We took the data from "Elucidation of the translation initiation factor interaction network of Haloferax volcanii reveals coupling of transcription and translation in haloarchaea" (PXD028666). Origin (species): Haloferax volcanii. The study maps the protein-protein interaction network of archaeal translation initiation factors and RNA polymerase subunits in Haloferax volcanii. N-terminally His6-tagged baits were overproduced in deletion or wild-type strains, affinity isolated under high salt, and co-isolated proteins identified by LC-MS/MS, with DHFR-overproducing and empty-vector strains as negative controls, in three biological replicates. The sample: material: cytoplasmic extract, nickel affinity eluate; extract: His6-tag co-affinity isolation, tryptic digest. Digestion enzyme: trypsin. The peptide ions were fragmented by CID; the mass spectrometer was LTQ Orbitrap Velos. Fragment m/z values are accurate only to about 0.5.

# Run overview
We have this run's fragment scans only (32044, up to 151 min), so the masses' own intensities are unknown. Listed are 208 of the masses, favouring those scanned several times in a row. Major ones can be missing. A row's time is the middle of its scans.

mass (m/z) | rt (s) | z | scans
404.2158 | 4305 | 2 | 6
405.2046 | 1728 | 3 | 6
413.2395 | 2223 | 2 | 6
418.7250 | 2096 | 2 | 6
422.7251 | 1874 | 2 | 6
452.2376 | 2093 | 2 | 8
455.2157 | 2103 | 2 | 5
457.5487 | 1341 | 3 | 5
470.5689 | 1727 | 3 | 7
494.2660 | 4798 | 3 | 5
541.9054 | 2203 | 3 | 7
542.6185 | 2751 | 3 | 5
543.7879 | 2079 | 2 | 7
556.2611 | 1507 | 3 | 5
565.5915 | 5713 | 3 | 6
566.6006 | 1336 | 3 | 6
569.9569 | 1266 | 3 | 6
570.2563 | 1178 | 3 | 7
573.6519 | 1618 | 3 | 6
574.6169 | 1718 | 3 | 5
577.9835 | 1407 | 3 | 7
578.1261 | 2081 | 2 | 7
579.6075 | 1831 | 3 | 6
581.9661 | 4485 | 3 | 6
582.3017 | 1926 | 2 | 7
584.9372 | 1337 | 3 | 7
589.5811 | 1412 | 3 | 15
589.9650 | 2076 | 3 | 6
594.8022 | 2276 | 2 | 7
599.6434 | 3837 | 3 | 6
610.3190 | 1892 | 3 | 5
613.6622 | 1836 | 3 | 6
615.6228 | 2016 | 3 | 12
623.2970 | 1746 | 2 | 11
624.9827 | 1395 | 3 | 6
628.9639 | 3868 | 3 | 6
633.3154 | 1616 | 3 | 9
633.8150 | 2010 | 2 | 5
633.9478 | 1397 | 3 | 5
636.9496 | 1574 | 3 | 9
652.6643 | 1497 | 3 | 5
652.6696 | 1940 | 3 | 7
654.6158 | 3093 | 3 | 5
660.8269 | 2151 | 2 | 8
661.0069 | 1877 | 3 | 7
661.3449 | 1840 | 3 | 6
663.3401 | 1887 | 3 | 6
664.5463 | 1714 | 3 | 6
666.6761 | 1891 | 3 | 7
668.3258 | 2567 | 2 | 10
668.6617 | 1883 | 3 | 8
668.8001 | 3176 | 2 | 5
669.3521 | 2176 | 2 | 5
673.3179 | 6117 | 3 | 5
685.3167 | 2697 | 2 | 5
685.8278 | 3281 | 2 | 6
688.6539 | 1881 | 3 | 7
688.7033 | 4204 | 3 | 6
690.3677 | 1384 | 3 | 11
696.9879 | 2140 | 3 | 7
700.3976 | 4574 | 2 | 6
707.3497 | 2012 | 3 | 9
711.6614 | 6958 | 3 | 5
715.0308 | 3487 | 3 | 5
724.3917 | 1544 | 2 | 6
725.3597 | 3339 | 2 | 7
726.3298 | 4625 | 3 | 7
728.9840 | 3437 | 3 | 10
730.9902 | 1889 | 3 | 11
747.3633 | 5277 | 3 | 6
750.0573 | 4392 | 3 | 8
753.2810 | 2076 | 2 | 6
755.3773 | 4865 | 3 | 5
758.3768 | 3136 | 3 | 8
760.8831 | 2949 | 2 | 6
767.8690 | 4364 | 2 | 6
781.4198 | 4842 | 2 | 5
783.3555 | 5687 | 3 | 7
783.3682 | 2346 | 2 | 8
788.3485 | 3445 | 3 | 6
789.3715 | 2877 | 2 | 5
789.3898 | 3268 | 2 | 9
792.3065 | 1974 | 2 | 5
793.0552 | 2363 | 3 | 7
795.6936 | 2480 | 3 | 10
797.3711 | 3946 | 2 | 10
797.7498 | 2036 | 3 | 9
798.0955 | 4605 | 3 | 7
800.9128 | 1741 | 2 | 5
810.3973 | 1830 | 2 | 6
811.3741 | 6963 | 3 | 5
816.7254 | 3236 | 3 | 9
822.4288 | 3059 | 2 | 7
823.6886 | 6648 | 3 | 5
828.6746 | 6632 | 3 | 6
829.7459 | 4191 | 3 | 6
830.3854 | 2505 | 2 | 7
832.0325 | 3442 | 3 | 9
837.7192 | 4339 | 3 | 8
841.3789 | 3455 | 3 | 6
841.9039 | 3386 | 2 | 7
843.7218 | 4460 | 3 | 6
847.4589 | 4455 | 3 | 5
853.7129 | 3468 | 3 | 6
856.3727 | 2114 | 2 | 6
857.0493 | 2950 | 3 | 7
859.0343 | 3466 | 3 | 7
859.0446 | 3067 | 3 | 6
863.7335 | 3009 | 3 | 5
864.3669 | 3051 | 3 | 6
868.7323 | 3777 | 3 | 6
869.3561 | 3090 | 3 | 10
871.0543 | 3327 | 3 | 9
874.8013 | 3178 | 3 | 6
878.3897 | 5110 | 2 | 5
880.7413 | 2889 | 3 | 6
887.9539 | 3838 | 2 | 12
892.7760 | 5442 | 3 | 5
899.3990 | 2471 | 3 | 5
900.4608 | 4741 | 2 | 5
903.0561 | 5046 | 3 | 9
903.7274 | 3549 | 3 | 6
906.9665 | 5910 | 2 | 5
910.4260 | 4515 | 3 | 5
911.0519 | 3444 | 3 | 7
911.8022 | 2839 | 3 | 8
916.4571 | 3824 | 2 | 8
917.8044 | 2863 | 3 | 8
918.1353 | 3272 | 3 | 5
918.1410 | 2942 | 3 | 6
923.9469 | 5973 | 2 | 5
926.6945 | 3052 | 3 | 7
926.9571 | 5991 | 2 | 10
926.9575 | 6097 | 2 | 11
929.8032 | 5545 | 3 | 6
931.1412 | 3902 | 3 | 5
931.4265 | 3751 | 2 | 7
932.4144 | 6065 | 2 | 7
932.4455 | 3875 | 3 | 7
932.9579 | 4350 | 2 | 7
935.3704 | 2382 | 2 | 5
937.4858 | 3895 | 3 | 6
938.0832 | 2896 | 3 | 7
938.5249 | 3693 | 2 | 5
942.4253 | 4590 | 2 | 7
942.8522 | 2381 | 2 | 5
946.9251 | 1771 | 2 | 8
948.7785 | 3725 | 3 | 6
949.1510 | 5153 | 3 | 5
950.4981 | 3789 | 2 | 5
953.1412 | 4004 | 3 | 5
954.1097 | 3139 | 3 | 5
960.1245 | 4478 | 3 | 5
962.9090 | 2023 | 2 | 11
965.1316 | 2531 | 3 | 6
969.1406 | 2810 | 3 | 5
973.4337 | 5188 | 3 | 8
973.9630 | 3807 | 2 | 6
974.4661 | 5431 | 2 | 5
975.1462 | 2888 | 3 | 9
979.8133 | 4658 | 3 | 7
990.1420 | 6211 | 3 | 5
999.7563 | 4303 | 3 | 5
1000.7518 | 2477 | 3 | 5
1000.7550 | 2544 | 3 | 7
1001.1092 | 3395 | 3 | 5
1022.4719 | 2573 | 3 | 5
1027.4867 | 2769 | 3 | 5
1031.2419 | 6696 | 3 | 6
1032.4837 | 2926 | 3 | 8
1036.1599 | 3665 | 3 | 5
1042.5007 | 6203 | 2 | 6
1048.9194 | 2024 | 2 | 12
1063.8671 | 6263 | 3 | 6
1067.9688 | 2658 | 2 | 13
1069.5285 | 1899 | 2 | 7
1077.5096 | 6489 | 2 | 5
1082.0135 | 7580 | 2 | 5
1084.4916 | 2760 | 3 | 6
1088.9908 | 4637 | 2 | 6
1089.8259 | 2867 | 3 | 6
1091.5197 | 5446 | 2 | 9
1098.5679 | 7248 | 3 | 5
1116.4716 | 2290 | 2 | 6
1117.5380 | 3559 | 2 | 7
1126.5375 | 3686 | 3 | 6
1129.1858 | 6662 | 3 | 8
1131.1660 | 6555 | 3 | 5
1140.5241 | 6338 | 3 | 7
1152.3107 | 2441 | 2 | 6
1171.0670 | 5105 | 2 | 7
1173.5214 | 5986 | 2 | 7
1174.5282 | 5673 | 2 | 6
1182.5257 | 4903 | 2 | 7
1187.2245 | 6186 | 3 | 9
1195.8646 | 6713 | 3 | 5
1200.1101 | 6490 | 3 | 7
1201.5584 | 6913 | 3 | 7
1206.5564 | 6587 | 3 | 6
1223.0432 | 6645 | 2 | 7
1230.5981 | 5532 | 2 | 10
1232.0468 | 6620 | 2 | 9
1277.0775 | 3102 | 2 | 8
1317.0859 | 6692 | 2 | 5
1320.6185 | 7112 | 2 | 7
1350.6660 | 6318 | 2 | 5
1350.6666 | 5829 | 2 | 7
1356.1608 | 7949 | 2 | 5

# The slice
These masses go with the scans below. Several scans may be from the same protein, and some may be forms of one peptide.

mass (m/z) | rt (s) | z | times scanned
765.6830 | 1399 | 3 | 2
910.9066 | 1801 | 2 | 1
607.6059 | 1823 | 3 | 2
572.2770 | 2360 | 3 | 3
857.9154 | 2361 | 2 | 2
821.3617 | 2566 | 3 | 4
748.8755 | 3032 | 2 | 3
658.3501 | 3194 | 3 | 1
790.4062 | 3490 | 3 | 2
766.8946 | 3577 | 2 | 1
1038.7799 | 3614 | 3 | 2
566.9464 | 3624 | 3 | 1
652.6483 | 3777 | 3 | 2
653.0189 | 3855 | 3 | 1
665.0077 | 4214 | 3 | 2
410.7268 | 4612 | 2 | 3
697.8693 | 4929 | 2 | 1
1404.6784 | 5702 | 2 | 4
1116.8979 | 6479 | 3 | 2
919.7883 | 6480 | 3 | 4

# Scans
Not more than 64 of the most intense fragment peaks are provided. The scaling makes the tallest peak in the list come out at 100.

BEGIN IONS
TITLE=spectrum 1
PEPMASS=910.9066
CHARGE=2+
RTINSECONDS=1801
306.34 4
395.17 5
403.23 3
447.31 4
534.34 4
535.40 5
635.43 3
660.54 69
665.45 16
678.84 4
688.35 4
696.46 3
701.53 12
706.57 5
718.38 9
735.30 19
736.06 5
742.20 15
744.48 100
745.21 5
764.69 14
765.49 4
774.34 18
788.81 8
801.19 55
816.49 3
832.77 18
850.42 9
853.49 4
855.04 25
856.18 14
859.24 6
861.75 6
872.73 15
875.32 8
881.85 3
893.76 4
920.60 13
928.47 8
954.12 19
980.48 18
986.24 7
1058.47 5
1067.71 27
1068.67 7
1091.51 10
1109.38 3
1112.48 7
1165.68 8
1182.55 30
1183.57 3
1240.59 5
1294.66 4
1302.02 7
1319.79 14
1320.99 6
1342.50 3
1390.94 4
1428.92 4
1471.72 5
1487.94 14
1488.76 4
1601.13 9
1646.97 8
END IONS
Identified fragments: a3 = 306.34, y7 = 635.43, y13++ = 660.54, y15++ = 744.48, y8 = 764.69, y16++ = 801.19, y9 = 893.76, b9 = 928.47, y10 = 980.48, y11 = 1067.71, y11 13C = 1068.67, y12-NH3 = 1165.68, y12 = 1182.55, y12 13C = 1183.57, y13 = 1319.79, y14 = 1390.94, y15 = 1487.94, y15 13C = 1488.76, y16 = 1601.13, b17 = 1646.97
Call: GYLPAHDSSEETSAGSGR (confidence 99%)
Protein: Plant-type L-asparaginase (JK351_04110, A0A8T5BZ86)

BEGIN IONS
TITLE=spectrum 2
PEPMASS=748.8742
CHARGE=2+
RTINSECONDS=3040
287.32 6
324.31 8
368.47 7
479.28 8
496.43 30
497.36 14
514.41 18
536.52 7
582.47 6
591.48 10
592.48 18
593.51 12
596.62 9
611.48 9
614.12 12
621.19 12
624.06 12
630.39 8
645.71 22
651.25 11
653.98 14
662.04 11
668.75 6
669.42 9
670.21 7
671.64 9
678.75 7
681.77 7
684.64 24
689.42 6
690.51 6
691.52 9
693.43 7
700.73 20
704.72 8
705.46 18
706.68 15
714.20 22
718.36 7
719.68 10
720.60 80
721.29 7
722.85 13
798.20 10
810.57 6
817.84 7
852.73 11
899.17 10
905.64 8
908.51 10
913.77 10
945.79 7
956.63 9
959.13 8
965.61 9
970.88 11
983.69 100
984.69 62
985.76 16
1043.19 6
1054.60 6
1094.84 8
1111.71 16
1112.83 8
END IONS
Identified fragments: b4-H2O = 368.47, b5-H2O = 496.43, b5 = 514.41, y6 = 592.48, b6 = 611.48, b8 = 905.64, y9-H2O = 965.61, y9 = 983.69, y9 13C = 984.69, y10 = 1111.71, y10 13C = 1112.83
Call: VGTQQPMYSTSLGK (confidence 90%)
Protein: IclR family transcriptional regulator (FQA18_15320, A0A558G7R7)

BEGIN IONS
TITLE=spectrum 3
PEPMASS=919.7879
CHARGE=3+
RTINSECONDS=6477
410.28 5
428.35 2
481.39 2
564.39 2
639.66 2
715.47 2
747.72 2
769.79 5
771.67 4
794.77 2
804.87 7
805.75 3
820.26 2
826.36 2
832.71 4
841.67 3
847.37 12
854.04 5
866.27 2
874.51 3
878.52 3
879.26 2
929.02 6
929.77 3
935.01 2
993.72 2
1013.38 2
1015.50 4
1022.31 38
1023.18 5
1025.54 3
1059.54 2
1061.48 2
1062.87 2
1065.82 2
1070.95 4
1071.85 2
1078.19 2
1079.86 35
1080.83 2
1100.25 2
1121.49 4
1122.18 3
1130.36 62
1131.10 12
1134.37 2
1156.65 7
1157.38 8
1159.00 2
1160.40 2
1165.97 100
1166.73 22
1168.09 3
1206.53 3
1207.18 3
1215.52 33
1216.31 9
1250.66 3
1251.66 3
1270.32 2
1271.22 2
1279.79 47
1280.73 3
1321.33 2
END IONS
Identified fragments: b5-H2O = 410.28, b5 = 428.35, y26-H2O+++ = 847.37, y17++ = 878.52, y18++ = 929.02, y19++ = 993.72, y20++ = 1022.31, y21++ = 1079.86, y22++ = 1130.36, y23-NH3++ = 1157.38, y23++ = 1165.97, y24++ = 1215.52, y25++ = 1250.66
Call: TVGAVATDGETFASATSTGGRWFALAGR (confidence 99%)
Protein: Plant-type L-asparaginase (JK351_04110, A0A8T5BZ86)

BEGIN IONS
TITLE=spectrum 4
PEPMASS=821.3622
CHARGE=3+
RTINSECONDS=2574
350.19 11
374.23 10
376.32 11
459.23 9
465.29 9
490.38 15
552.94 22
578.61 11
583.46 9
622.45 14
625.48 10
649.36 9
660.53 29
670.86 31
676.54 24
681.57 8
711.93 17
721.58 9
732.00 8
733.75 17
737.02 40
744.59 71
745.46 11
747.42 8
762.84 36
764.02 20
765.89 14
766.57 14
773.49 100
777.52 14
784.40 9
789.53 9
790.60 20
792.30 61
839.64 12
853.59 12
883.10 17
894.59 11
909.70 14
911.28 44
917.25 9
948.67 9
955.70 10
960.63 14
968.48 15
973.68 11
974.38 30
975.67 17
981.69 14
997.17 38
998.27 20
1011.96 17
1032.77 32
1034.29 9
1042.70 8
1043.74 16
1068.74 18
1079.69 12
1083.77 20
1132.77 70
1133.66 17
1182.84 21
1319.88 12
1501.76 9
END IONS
Identified fragments: y4 = 376.32, y13++ = 660.53, b8-H2O = 681.57, y22+++ = 732.00, y15++ = 744.59, y8-NH3 = 747.42, y18++ = 911.28, y19++ = 968.48, y20++ = 997.17, y21++ = 1032.77, y23++ = 1132.77
Call: PTAEAGDGYLPAHDSSEETSAGSGR (confidence 90%)
Protein: Plant-type L-asparaginase (JK351_04110, A0A8T5BZ86)

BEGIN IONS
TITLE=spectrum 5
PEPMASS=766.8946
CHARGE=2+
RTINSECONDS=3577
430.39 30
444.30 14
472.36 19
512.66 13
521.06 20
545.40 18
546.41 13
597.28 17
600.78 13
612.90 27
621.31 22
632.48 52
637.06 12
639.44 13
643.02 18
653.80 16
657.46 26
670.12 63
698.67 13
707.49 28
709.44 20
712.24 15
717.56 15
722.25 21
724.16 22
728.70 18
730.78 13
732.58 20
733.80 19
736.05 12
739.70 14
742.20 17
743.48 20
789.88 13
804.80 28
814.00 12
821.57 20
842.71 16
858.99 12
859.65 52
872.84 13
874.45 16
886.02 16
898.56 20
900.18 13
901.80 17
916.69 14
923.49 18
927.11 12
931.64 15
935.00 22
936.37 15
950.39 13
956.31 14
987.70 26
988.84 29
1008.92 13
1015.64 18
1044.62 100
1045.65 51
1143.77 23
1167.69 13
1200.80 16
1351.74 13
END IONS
Identified fragments: y4 = 430.39, b5-NH3 = 472.36, y5 = 545.40, b6 = 546.41, y6 = 632.48, b8-NH3 = 657.46, y7-NH3 = 743.48, y8 = 859.65, y10 = 987.70, y11 = 1044.62, y11 13C = 1045.65, y12 = 1143.77, y13 = 1200.80
Call: FNAGVGGAVQSDGVVR (confidence 99%)
Protein: Plant-type L-asparaginase (JK351_04110, A0A8T5BZ86)

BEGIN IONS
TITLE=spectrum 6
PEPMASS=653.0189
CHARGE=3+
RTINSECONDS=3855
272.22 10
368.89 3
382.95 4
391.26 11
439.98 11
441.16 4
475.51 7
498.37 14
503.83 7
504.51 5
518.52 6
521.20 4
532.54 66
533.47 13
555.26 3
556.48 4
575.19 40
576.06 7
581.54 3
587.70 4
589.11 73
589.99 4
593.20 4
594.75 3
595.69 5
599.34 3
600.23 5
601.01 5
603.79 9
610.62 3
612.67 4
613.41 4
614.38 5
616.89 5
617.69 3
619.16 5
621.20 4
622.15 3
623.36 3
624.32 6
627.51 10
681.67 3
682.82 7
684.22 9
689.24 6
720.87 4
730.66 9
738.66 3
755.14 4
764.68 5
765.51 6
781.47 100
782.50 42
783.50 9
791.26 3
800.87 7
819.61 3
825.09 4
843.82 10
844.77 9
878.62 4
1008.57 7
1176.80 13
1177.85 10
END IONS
Identified fragments: y2 = 272.22, y7++ = 391.26, b8++ = 439.98, b9++ = 475.51, y4 = 498.37, b10++ = 503.83, b11++ = 532.54, b12++ = 589.11, y18-H2O+++ or y18-NH3+++ = 603.79, b5 = 627.51, y6 = 684.22, b15++ = 730.66, b6 = 764.68, y7 = 781.47, y7 13C = 782.50, b17++ = 843.82, b8 = 878.62, y10 = 1008.57, b12 = 1176.80, b12 13C = 1177.85
Call: MRIILHGGAGGIPGEPEPR (confidence 99%)
Protein: Plant-type L-asparaginase (JK351_04110, A0A8T5BZ86)

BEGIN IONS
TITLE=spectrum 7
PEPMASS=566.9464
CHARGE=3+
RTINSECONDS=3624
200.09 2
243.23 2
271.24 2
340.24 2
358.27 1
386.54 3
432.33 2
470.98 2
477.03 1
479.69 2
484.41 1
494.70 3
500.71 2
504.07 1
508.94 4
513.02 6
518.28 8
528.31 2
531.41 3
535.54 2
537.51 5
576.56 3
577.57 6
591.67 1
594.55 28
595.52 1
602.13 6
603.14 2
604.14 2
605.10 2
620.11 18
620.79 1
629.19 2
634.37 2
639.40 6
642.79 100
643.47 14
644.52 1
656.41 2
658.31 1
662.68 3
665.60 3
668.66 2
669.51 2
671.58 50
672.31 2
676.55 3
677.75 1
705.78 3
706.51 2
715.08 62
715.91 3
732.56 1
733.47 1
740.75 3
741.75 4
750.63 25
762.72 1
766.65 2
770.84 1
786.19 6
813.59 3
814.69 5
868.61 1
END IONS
Identified fragments: b4 = 271.24, b5-H2O = 340.24, y4 = 432.33, y10++ = 513.02, y5 = 531.41, y11++ = 577.57, y12++ = 642.79, y13++ = 671.58, y14++ = 715.08, y15++ = 750.63, y17++ = 814.69
Call: AGAASGMEGVEHAVSVAR (confidence 99%)
Protein: Plant-type L-asparaginase (JK351_04110, A0A8T5BZ86)

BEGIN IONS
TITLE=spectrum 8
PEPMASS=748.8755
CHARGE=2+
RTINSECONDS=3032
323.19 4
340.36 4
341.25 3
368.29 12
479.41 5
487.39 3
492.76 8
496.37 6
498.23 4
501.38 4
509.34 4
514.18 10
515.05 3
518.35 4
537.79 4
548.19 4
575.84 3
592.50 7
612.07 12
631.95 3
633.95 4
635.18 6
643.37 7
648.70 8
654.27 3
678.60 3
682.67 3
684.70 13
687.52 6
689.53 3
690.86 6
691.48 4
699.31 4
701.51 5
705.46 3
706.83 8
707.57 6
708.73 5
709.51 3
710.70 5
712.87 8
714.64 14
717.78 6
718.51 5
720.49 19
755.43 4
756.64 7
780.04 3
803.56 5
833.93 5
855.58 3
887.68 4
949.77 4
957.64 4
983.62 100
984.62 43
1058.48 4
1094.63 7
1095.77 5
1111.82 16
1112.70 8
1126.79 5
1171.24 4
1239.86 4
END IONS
The same precursor as scan 2 and at about the same time. Recurring here: scan 2's b5, y6, y9 and y10.
Identified fragments: b4-H2O = 368.29, y5-H2O = 487.39, b5-H2O = 496.37, b5 = 514.18, b5 13C = 515.05, y6 = 592.50, y7 = 755.43, b8-H2O = 887.68, y9 = 983.62, y9 13C = 984.62, y10-NH3 = 1094.63, y10-NH3 13C = 1095.77, y10 = 1111.82, y10 13C = 1112.70, y11 = 1239.86
Call: VGTQQPMYSTSLGK (confidence 90%)
Protein: IclR family transcriptional regulator (FQA18_15320, A0A558G7R7)

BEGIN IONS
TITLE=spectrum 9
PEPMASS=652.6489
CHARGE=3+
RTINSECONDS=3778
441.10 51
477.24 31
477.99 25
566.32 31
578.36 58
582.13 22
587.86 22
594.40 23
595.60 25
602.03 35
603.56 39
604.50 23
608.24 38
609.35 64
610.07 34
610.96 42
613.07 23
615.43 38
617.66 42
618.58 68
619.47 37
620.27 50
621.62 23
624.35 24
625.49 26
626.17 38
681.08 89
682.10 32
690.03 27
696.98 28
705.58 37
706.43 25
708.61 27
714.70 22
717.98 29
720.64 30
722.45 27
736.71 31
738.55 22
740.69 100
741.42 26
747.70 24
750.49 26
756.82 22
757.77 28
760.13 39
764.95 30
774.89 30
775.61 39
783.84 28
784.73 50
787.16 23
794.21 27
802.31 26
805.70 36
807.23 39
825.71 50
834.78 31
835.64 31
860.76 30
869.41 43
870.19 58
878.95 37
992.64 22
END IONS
Identified fragments: y5 = 477.24, y6 = 578.36, b13++ = 610.96, y13++ = 621.62, b15++ = 690.03, b16++ = 740.69, y16++ = 764.95, b17++ = 783.84, y9 = 807.23, b18++ = 834.78
Call: TVGAVATDGETFASATSTGGR (confidence 85%)
Protein: Plant-type L-asparaginase (JK351_04110, A0A8T5BZ86)

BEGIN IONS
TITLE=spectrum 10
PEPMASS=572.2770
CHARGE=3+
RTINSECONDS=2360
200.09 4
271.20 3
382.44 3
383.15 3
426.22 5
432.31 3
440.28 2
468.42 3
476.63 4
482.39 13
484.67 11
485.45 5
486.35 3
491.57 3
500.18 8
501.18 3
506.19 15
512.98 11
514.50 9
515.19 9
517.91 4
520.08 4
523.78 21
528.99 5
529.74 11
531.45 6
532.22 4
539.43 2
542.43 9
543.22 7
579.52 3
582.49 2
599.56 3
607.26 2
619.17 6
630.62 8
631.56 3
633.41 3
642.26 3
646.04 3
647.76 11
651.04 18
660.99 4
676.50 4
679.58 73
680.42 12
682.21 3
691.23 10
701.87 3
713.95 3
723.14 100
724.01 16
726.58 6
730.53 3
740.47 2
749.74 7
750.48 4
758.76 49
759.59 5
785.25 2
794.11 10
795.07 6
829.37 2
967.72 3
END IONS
Relative to scan 7, this peptide measures about 15.99 Da heavier. Recurring here: scan 7's b4, y4, y5 and y10++. Shifted by that mass, divided by the ion's charge: that scan's y12++ to 651.04, y13++ to 679.58, y14++ to 723.14, y15++ to 758.76.
Identified fragments: b3 = 200.09, b4 = 271.20, y4 = 432.31, y14+++ = 482.39, y9++ = 484.67, y15+++ = 506.19, y10++ = 512.98, y16+++ = 529.74, y5 = 531.45, y12++ = 651.04, y13++ = 679.58, b8 = 691.23, y14++ = 723.14, y15++ = 758.76, y16++ = 794.11
Call: AGAASGM[+15.9949]EGVEHAVSVAR (confidence 99%)
Protein: Plant-type L-asparaginase (JK351_04110, A0A8T5BZ86)

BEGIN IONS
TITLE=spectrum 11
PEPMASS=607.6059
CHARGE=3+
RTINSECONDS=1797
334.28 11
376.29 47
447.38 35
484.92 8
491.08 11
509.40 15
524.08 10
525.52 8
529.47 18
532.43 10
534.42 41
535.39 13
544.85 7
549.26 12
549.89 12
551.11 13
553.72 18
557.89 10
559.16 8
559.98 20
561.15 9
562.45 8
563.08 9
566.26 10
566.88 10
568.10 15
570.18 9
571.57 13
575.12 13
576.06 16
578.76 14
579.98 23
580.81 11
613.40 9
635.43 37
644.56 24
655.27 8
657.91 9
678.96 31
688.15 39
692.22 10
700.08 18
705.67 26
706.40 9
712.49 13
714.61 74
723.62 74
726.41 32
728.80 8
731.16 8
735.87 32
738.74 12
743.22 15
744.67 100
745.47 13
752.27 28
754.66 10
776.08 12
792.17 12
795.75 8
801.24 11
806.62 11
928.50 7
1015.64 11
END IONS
Same neutral mass as scan 1, in a different charge state and at about the same time. Shared peaks include scan 1's b9, y7, y15++ and y16++.
Identified fragments: b3 = 334.28, y4 = 376.29, y5 = 447.38, y10++ = 491.08, y11-H2O++ = 525.52, b10++ = 529.47, y6 or y11++ = 534.42, y7 = 635.43, b12++ = 644.56, b13-H2O++ = 678.96, b13++ = 688.15, b14-H2O++ = 714.61, b14++ = 723.62, y15++ = 744.67, b15++ = 752.27, b7 = 754.66, b16++ = 795.75, y16++ = 801.24, b9 = 928.50
Call: GYLPAHDSSEETSAGSGR (confidence 99%)
Protein: Plant-type L-asparaginase (JK351_04110, A0A8T5BZ86)

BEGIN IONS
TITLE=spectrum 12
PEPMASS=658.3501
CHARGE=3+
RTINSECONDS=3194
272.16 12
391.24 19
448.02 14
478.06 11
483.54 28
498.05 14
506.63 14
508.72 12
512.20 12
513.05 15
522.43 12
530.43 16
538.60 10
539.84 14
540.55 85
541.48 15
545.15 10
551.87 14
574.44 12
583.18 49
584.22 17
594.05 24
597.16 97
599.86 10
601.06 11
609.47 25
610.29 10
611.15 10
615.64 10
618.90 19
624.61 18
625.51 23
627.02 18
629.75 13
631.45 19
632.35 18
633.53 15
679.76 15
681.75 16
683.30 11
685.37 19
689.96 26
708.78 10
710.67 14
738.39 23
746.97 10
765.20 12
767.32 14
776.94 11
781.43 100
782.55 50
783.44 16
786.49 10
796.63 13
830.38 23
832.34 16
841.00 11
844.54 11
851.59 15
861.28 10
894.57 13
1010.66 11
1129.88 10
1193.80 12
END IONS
Relative to scan 6, the neutral mass is about 15.99 Da heavier. The peaks in common include scan 6's y2 and y7. Shifted by that mass, divided by the ion's charge: that scan's b9++ to 483.54, b15++ to 738.39, b17++ to 851.59.
Identified fragments: y2 = 272.16, b8++ or y8++ = 448.02, b9++ = 483.54, b10++ or b4-H2O = 512.20, b4 = 530.43, y11++ or b11++ = 540.55, b12++ or y13++ = 597.16, b5-H2O = 625.51, b15++ = 738.39, y7 = 781.43, y7 13C = 782.55, b17++ = 851.59, y8 or b8 = 894.57, y13 = 1193.80
Call: M[+15.9949]RIILHGGAGGIPGEPEPR (confidence 99%)
Protein: Plant-type L-asparaginase (JK351_04110, A0A8T5BZ86)

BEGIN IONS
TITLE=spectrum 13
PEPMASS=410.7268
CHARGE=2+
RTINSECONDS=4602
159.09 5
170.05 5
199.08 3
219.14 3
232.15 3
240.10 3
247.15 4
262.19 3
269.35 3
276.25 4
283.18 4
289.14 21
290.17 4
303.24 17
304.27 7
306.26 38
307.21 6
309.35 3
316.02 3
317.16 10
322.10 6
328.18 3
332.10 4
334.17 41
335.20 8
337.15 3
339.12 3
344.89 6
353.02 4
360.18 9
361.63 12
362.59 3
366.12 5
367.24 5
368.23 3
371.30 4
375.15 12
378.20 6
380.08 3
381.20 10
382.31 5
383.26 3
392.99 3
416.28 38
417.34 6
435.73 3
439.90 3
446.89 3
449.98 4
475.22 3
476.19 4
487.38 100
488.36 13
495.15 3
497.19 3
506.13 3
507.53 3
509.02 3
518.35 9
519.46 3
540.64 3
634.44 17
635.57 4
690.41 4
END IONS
Identified fragments: y2 = 232.15, y3 = 303.24, a2 = 306.26, b2-NH3 = 317.16, b2 = 334.17, y4 = 416.28, y4 13C = 417.34, y5 = 487.38, y5 13C = 488.36, b4 = 518.35, b4 13C = 519.46, y6 = 634.44, y6 13C = 635.57
Call: WFALAGR (confidence 99%)
Protein: Plant-type L-asparaginase (JK351_04110, A0A8T5BZ86)

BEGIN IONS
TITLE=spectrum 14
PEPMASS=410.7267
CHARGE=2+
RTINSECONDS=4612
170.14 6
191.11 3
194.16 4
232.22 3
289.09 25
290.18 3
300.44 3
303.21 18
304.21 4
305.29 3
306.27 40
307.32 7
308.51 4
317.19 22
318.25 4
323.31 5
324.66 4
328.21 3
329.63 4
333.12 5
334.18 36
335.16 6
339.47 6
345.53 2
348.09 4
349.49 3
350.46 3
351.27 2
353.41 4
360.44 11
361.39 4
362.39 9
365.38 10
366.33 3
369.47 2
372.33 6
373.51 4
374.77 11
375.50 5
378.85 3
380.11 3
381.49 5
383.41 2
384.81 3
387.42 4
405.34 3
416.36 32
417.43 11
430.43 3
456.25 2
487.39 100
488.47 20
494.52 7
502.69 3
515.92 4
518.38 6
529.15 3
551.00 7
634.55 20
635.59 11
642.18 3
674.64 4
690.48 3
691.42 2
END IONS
Same precursor as scan 13 and at about the same time. Recurring here: that scan's b2, b4, y2, y3, y4, y5 and y6.
Identified fragments: y2 = 232.22, y3 = 303.21, a2 = 306.27, b2-NH3 = 317.19, b2 = 334.18, b3 = 405.34, y4 = 416.36, y4 13C = 417.43, y5 = 487.39, y5 13C = 488.47, b4 = 518.38, y6 = 634.55
Call: WFALAGR (confidence 98%)
Protein: Plant-type L-asparaginase (JK351_04110, A0A8T5BZ86)

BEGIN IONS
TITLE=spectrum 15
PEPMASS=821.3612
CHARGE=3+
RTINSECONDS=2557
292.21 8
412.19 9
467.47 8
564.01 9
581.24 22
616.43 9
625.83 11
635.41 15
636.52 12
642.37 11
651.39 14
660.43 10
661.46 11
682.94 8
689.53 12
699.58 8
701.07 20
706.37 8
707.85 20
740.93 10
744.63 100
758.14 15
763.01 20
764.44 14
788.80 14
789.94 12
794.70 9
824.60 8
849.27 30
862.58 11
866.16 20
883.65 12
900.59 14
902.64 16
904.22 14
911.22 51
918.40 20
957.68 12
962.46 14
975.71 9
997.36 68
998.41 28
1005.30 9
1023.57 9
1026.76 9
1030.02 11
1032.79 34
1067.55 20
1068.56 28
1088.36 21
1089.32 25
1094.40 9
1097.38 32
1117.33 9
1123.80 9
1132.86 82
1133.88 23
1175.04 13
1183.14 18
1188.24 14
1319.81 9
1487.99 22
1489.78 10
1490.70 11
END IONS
The same precursor as scan 4 and at about the same time. Shared peaks include scan 4's y13++, y15++, y18++, y20++, y21++ and y23++.
Identified fragments: y7 = 635.41, b7 = 642.37, y13++ = 660.43, b14-H2O++ = 689.53, y15++ = 744.63, y8 = 764.44, b9 = 862.58, y18++ = 911.22, y10-H2O = 962.46, b10 = 975.71, y20++ = 997.36, y21++ = 1032.79, y11 = 1067.55, y22++ = 1097.38, y23++ = 1132.86, y24++ = 1183.14, y13 = 1319.81
Call: PTAEAGDGYLPAHDSSEETSAGSGR (confidence 99%)
Protein: Plant-type L-asparaginase (JK351_04110, A0A8T5BZ86)

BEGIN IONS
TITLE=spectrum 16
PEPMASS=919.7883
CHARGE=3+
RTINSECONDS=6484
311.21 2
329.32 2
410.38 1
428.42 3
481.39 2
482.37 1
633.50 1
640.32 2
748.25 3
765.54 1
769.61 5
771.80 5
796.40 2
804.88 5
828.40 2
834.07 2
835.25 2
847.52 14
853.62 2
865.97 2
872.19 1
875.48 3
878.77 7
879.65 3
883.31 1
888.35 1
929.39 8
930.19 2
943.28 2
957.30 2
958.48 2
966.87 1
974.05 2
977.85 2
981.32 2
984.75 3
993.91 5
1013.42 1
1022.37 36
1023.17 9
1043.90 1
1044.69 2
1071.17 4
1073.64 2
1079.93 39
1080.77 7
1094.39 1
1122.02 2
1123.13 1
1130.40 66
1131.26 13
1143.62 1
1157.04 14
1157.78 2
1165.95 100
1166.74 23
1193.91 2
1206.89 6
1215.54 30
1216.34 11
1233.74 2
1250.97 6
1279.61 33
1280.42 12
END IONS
The same precursor as scan 3 and at about the same time. Shared peaks include that scan's y17++, y18++, y20++, y21++, y22++, y23++, y24++ and y25++.
Identified fragments: b5 = 428.42, b6-H2O = 481.39, y15++ = 769.61, y26-H2O+++ or y26-NH3+++ = 847.52, y17++ = 878.77, y18++ = 929.39, y20++ = 1022.37, y21++ = 1079.93, y22++ = 1130.40, y23-NH3++ or y23-H2O++ = 1157.04, y23++ = 1165.95, y24++ = 1215.54, y25++ = 1250.97, y26++ = 1279.61
Call: TVGAVATDGETFASATSTGGRWFALAGR (confidence 99%)
Protein: Plant-type L-asparaginase (JK351_04110, A0A8T5BZ86)

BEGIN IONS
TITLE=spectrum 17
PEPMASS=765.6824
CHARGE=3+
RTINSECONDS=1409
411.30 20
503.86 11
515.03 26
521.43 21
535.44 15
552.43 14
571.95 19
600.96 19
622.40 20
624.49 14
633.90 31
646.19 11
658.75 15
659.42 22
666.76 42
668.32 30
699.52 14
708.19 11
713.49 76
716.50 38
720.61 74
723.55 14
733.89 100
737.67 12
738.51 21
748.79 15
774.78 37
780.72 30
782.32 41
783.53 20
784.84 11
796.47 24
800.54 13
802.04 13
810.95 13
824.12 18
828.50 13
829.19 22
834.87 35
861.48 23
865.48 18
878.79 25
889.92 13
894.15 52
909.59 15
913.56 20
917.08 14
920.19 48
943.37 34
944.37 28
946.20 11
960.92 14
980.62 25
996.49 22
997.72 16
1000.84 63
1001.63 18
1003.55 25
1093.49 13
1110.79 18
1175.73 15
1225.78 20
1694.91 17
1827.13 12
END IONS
Identified fragments: b4 = 411.30, y5 = 535.44, y6 = 622.40, b6 = 666.76, y20+++ = 713.49, y7 = 723.55, y8 = 780.72, y9 = 909.59, y18++ = 943.37, y10 = 996.49, y19++ = 1000.84, b20++ = 1003.55, y11 = 1110.79, y12 = 1225.78
Call: SAHDVRLPGHDNSEGTSASSDR (confidence 98%)
Protein: Plant-type L-asparaginase (JK351_04110, A0A8T5BZ86)

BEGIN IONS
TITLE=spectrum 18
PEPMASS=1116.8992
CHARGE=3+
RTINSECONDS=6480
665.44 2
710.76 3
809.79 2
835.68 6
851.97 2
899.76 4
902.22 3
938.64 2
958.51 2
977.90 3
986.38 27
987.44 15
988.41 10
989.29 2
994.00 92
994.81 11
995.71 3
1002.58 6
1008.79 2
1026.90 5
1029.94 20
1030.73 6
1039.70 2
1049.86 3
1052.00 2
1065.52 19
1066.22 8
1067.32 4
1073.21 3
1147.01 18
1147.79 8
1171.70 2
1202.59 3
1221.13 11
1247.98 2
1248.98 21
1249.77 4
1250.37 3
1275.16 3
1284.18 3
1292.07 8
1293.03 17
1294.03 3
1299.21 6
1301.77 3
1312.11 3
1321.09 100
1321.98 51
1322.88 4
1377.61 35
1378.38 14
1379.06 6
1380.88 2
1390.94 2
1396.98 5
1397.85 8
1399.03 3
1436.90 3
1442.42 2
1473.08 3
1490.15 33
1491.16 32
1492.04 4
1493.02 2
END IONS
Identified fragments: b9-H2O = 835.68, y8 = 899.76, y21++ = 986.38, y31+++ = 994.00, y22++ = 1029.94, y23++ = 1065.52, y24++ = 1147.01, y26++ = 1248.98, b13 = 1292.07, y28++ = 1321.09, y29++ = 1377.61, b14 = 1379.06, y31++ = 1490.15
Call: VGDVPQIGSGFYASPAGGASTTGAGEDIARVTLAR (confidence 90%)
Protein: Plant-type L-asparaginase (JK351_04110, A0A8T5BZ86)

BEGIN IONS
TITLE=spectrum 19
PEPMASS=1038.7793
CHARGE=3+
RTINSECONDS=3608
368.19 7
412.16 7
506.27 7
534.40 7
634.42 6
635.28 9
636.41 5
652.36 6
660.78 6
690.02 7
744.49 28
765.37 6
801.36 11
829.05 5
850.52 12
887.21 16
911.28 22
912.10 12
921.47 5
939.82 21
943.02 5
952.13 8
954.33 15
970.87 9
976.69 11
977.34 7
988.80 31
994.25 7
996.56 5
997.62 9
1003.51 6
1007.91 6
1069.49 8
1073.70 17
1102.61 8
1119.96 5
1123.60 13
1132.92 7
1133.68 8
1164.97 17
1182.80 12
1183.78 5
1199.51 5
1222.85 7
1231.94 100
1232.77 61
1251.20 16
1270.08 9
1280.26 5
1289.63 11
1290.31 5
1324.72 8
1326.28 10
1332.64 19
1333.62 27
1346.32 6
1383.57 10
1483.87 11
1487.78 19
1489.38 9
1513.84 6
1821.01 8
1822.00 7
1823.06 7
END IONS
Identified fragments: b7-H2O = 634.42, y7 = 635.28, b7 = 652.36, y15++ = 744.49, y16++ = 801.36, b9 = 850.52, y18++ = 911.28, b10 = 921.47, y30+++ = 970.87, y23-H2O++ = 1123.60, y23++ = 1132.92, y12 = 1182.80, y12 13C = 1183.78, y25-H2O++ = 1222.85, y25++ = 1231.94, y26-H2O++ = 1280.26, b15-H2O or y27++ = 1332.64, y28++ = 1383.57, y31++ = 1483.87, y15 = 1487.78, b16 = 1513.84, y18 = 1821.01, y18 13C = 1822.00
Call: FGGSTSDPTAEAGDGYLPAHDSSEETSAGSGR picked at isotope +1 (confidence 90%)
Protein: Plant-type L-asparaginase (JK351_04110, A0A8T5BZ86)

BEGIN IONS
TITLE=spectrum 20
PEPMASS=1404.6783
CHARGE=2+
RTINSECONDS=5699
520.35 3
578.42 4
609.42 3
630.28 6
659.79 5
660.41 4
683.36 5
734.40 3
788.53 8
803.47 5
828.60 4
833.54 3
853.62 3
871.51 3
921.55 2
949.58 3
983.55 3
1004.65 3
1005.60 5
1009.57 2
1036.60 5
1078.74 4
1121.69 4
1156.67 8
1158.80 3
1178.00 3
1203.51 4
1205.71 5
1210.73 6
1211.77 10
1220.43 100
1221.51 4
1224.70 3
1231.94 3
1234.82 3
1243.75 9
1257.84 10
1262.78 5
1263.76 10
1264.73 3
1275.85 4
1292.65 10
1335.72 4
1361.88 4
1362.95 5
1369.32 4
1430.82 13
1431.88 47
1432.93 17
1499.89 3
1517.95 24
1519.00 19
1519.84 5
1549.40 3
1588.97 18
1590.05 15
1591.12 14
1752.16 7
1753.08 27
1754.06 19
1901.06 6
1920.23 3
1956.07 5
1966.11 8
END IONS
Identified fragments: b6-H2O = 578.42, y6 = 660.41, y8 = 788.53, b9 = 853.62, y9-H2O = 871.51, y13 = 1205.71, y14 = 1262.78, a13 = 1263.76, b14-NH3 = 1361.88, y16 = 1430.82, y17-H2O = 1499.89, y17 = 1517.95, y17 13C = 1519.00, y18 = 1588.97, y18 13C = 1590.05, y19 = 1752.16, b21 = 1920.23, y21 = 1956.07
Call: VGDVPQIGSGFYASPAGGASTTGAGEDIAR (confidence 90%)
Protein: Plant-type L-asparaginase (JK351_04110, A0A8T5BZ86)

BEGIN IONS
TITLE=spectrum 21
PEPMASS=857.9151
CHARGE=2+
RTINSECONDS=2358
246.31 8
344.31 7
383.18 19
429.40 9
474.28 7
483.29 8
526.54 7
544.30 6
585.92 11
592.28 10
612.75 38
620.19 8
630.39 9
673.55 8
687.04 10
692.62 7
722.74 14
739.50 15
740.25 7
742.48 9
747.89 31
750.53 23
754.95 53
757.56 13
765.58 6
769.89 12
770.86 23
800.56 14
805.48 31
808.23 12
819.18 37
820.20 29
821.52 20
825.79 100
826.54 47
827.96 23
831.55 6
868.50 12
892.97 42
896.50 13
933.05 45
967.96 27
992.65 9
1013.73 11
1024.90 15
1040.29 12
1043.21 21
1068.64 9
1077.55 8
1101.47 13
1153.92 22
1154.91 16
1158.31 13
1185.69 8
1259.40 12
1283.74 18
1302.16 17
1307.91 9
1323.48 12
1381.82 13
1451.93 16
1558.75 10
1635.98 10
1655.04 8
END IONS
Identified fragments: y2 = 246.31, b7-H2O = 544.30, b8-H2O = 673.55, y7 = 739.50, y8 = 868.50, y9 = 967.96, y10 = 1024.90, y11 = 1153.92, y11 13C = 1154.91, b14 = 1283.74, b16-H2O = 1451.93
Call: AGAASGM[+15.9949]EGVEHAVSVAR (confidence 90%)
Protein: Plant-type L-asparaginase (JK351_04110, A0A8T5BZ86)

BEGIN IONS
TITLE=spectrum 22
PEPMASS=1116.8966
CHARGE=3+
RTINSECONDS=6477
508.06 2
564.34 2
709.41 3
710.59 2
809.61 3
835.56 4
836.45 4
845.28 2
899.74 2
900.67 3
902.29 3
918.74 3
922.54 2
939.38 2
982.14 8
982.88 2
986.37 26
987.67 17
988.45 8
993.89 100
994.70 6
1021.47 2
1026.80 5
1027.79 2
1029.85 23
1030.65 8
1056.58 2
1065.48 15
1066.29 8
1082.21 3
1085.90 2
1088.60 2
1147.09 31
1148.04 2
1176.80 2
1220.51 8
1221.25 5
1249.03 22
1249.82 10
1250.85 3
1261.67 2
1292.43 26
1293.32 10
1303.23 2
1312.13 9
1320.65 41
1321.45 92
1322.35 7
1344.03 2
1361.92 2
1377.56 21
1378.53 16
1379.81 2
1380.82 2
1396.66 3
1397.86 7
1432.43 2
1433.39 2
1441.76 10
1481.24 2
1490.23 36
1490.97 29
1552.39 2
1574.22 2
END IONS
The same precursor as scan 18 and at about the same time. Recurring here: that scan's y21++, y22++, y23++, y26++, y28++, y29++, y31++ and y31+++.
Identified fragments: b7 = 709.41, y16++ = 809.61, y17++ = 845.28, y19++ = 902.29, y21++ = 986.37, y31-H2O+++ = 987.67, y31+++ = 993.89, y22++ = 1029.85, y23++ = 1065.48, b12 = 1220.51, y26++ = 1249.03, y27++ = 1292.43, y28-NH3++ or y28-H2O++ = 1312.13, y28++ = 1320.65, y29++ = 1377.56, y31++ = 1490.23, b33++ = 1552.39
Call: VGDVPQIGSGFYASPAGGASTTGAGEDIARVTLAR (confidence 90%)
Protein: Plant-type L-asparaginase (JK351_04110, A0A8T5BZ86)

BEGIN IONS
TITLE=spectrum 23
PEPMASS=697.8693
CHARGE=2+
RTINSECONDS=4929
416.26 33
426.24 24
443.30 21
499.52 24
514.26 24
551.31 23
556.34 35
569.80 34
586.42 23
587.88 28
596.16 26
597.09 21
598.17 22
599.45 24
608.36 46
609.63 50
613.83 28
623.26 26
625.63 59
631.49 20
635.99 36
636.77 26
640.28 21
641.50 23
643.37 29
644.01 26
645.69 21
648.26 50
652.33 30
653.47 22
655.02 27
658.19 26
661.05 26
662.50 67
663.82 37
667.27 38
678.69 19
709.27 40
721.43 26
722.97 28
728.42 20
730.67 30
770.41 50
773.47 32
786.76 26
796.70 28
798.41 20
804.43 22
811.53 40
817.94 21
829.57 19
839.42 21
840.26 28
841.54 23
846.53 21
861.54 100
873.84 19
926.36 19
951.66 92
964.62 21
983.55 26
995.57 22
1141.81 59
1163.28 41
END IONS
Identified fragments: b5-NH3 = 426.24, b5 = 443.30, b6 = 556.34, y6 = 709.27, b8 = 798.41, y8 = 951.66, b10-H2O = 995.57, b11 = 1141.81
Call: SAANVIELNTKFS picked at isotope +1 (confidence 99%)
Protein: IclR family transcriptional regulator (FQA18_15320, A0A558G7R7)

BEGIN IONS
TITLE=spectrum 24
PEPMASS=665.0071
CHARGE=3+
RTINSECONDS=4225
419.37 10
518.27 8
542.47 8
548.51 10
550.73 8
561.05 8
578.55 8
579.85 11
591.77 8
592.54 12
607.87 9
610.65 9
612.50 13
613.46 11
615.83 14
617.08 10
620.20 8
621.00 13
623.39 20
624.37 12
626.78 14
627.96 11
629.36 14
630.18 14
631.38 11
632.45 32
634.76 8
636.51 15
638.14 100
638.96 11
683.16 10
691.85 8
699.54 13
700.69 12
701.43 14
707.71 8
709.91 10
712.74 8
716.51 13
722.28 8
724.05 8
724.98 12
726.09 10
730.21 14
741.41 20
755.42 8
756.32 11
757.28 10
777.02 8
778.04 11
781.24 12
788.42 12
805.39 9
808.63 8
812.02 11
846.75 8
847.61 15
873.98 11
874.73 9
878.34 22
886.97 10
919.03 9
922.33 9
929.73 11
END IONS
Identified fragments: no assignments
Call: no reliable match

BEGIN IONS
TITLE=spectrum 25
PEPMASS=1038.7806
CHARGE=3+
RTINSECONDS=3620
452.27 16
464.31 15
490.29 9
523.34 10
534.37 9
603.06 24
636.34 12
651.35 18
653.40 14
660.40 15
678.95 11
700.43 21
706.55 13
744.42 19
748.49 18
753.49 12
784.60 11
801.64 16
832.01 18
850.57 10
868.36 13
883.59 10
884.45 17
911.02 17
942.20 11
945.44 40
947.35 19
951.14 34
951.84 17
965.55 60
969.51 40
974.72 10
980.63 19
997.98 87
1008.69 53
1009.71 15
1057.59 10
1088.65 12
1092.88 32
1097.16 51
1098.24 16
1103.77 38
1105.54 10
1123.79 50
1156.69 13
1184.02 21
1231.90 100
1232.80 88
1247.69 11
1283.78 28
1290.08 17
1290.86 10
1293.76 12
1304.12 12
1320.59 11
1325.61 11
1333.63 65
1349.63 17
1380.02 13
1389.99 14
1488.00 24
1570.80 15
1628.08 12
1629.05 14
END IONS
Identified fragments: y13++ = 660.40, y15++ = 744.42, b16-H2O++ = 748.49, y18++ = 911.02, y22++ = 1097.16, y25++ = 1231.90
Call: FGGSTSDPTAEAGDGYLPAHDSSEETSAGSGR picked at isotope +1 (confidence 50%)
Protein: Plant-type L-asparaginase (JK351_04110, A0A8T5BZ86), if the peptide is right

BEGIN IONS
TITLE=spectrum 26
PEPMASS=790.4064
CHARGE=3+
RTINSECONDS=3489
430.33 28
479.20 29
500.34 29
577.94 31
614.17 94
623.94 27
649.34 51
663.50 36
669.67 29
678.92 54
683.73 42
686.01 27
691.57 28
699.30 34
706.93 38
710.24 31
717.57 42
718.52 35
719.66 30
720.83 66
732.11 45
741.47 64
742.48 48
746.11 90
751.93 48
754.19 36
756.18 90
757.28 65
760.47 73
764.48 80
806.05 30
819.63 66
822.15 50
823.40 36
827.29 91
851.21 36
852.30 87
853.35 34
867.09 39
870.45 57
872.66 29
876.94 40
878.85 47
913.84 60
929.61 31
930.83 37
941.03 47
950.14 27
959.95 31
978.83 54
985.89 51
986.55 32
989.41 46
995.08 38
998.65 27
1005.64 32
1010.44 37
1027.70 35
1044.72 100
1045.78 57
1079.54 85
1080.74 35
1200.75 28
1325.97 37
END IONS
Against scan 5, this peptide measures about 836.42 Da heavier. Recurring here: scan 5's y4, y11 and y13.
Identified fragments: y4 = 430.33, b11++ = 614.17, b12++ = 663.50, b13++ = 691.57, b14++ = 720.83, b15++ = 756.18, y7 = 760.47, y18++ = 913.84, y11 = 1044.72, y11 13C = 1045.78, y13 = 1200.75
Call: VLESDHRFNAGVGGAVQSDGVVR (confidence 90%)
Protein: Plant-type L-asparaginase (JK351_04110, A0A8T5BZ86)

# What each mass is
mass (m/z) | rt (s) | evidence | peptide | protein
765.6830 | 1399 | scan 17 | SAHDVRLPGHDNSEGTSASSDR | Plant-type L-asparaginase (A0A8T5BZ86)
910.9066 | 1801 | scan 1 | GYLPAHDSSEETSAGSGR | Plant-type L-asparaginase (A0A8T5BZ86)
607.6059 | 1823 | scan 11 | GYLPAHDSSEETSAGSGR | Plant-type L-asparaginase (A0A8T5BZ86)
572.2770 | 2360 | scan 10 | AGAASGM[+15.9949]EGVEHAVSVAR | Plant-type L-asparaginase (A0A8T5BZ86)
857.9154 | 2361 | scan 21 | AGAASGM[+15.9949]EGVEHAVSVAR | Plant-type L-asparaginase (A0A8T5BZ86)
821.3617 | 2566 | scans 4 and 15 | PTAEAGDGYLPAHDSSEETSAGSGR | Plant-type L-asparaginase (A0A8T5BZ86)
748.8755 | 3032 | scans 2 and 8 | VGTQQPMYSTSLGK | IclR family transcriptional regulator (A0A558G7R7)
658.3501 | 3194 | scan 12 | M[+15.9949]RIILHGGAGGIPGEPEPR | Plant-type L-asparaginase (A0A8T5BZ86)
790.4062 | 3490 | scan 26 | VLESDHRFNAGVGGAVQSDGVVR | Plant-type L-asparaginase (A0A8T5BZ86)
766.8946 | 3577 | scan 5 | FNAGVGGAVQSDGVVR | Plant-type L-asparaginase (A0A8T5BZ86)
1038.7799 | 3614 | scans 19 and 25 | FGGSTSDPTAEAGDGYLPAHDSSEETSAGSGR picked at isotope +1 | Plant-type L-asparaginase (A0A8T5BZ86)
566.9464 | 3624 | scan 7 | AGAASGMEGVEHAVSVAR | Plant-type L-asparaginase (A0A8T5BZ86)
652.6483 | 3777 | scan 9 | TVGAVATDGETFASATSTGGR | Plant-type L-asparaginase (A0A8T5BZ86)
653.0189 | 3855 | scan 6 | MRIILHGGAGGIPGEPEPR | Plant-type L-asparaginase (A0A8T5BZ86)
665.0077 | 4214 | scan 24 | unknown | -
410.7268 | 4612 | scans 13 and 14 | WFALAGR | Plant-type L-asparaginase (A0A8T5BZ86)
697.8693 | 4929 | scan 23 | SAANVIELNTKFS picked at isotope +1 | IclR family transcriptional regulator (A0A558G7R7)
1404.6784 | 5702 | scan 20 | VGDVPQIGSGFYASPAGGASTTGAGEDIAR | Plant-type L-asparaginase (A0A8T5BZ86)
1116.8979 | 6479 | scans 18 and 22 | VGDVPQIGSGFYASPAGGASTTGAGEDIARVTLAR | Plant-type L-asparaginase (A0A8T5BZ86)
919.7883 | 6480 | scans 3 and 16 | TVGAVATDGETFASATSTGGRWFALAGR | Plant-type L-asparaginase (A0A8T5BZ86)

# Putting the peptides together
- Scans 1, 3, 4, 5, 6, 7, 9, 10, 11, 12, 13, 14, 15, 16, 17, 18, 19, 20, 21, 22 and 26: 13 peptides of Plant-type L-asparaginase (JK351_04110, A0A8T5BZ86). These scans cover residues 1-19, 46-68, 80-97, 158-211 and 223-285 of its 342 residues. Scan 25 may belong here too.
- Scans 2, 8 and 23: 2 peptides of IclR family transcriptional regulator (FQA18_15320, A0A558G7R7). These scans cover residues 134-147 and 245-257 of its 257 residues.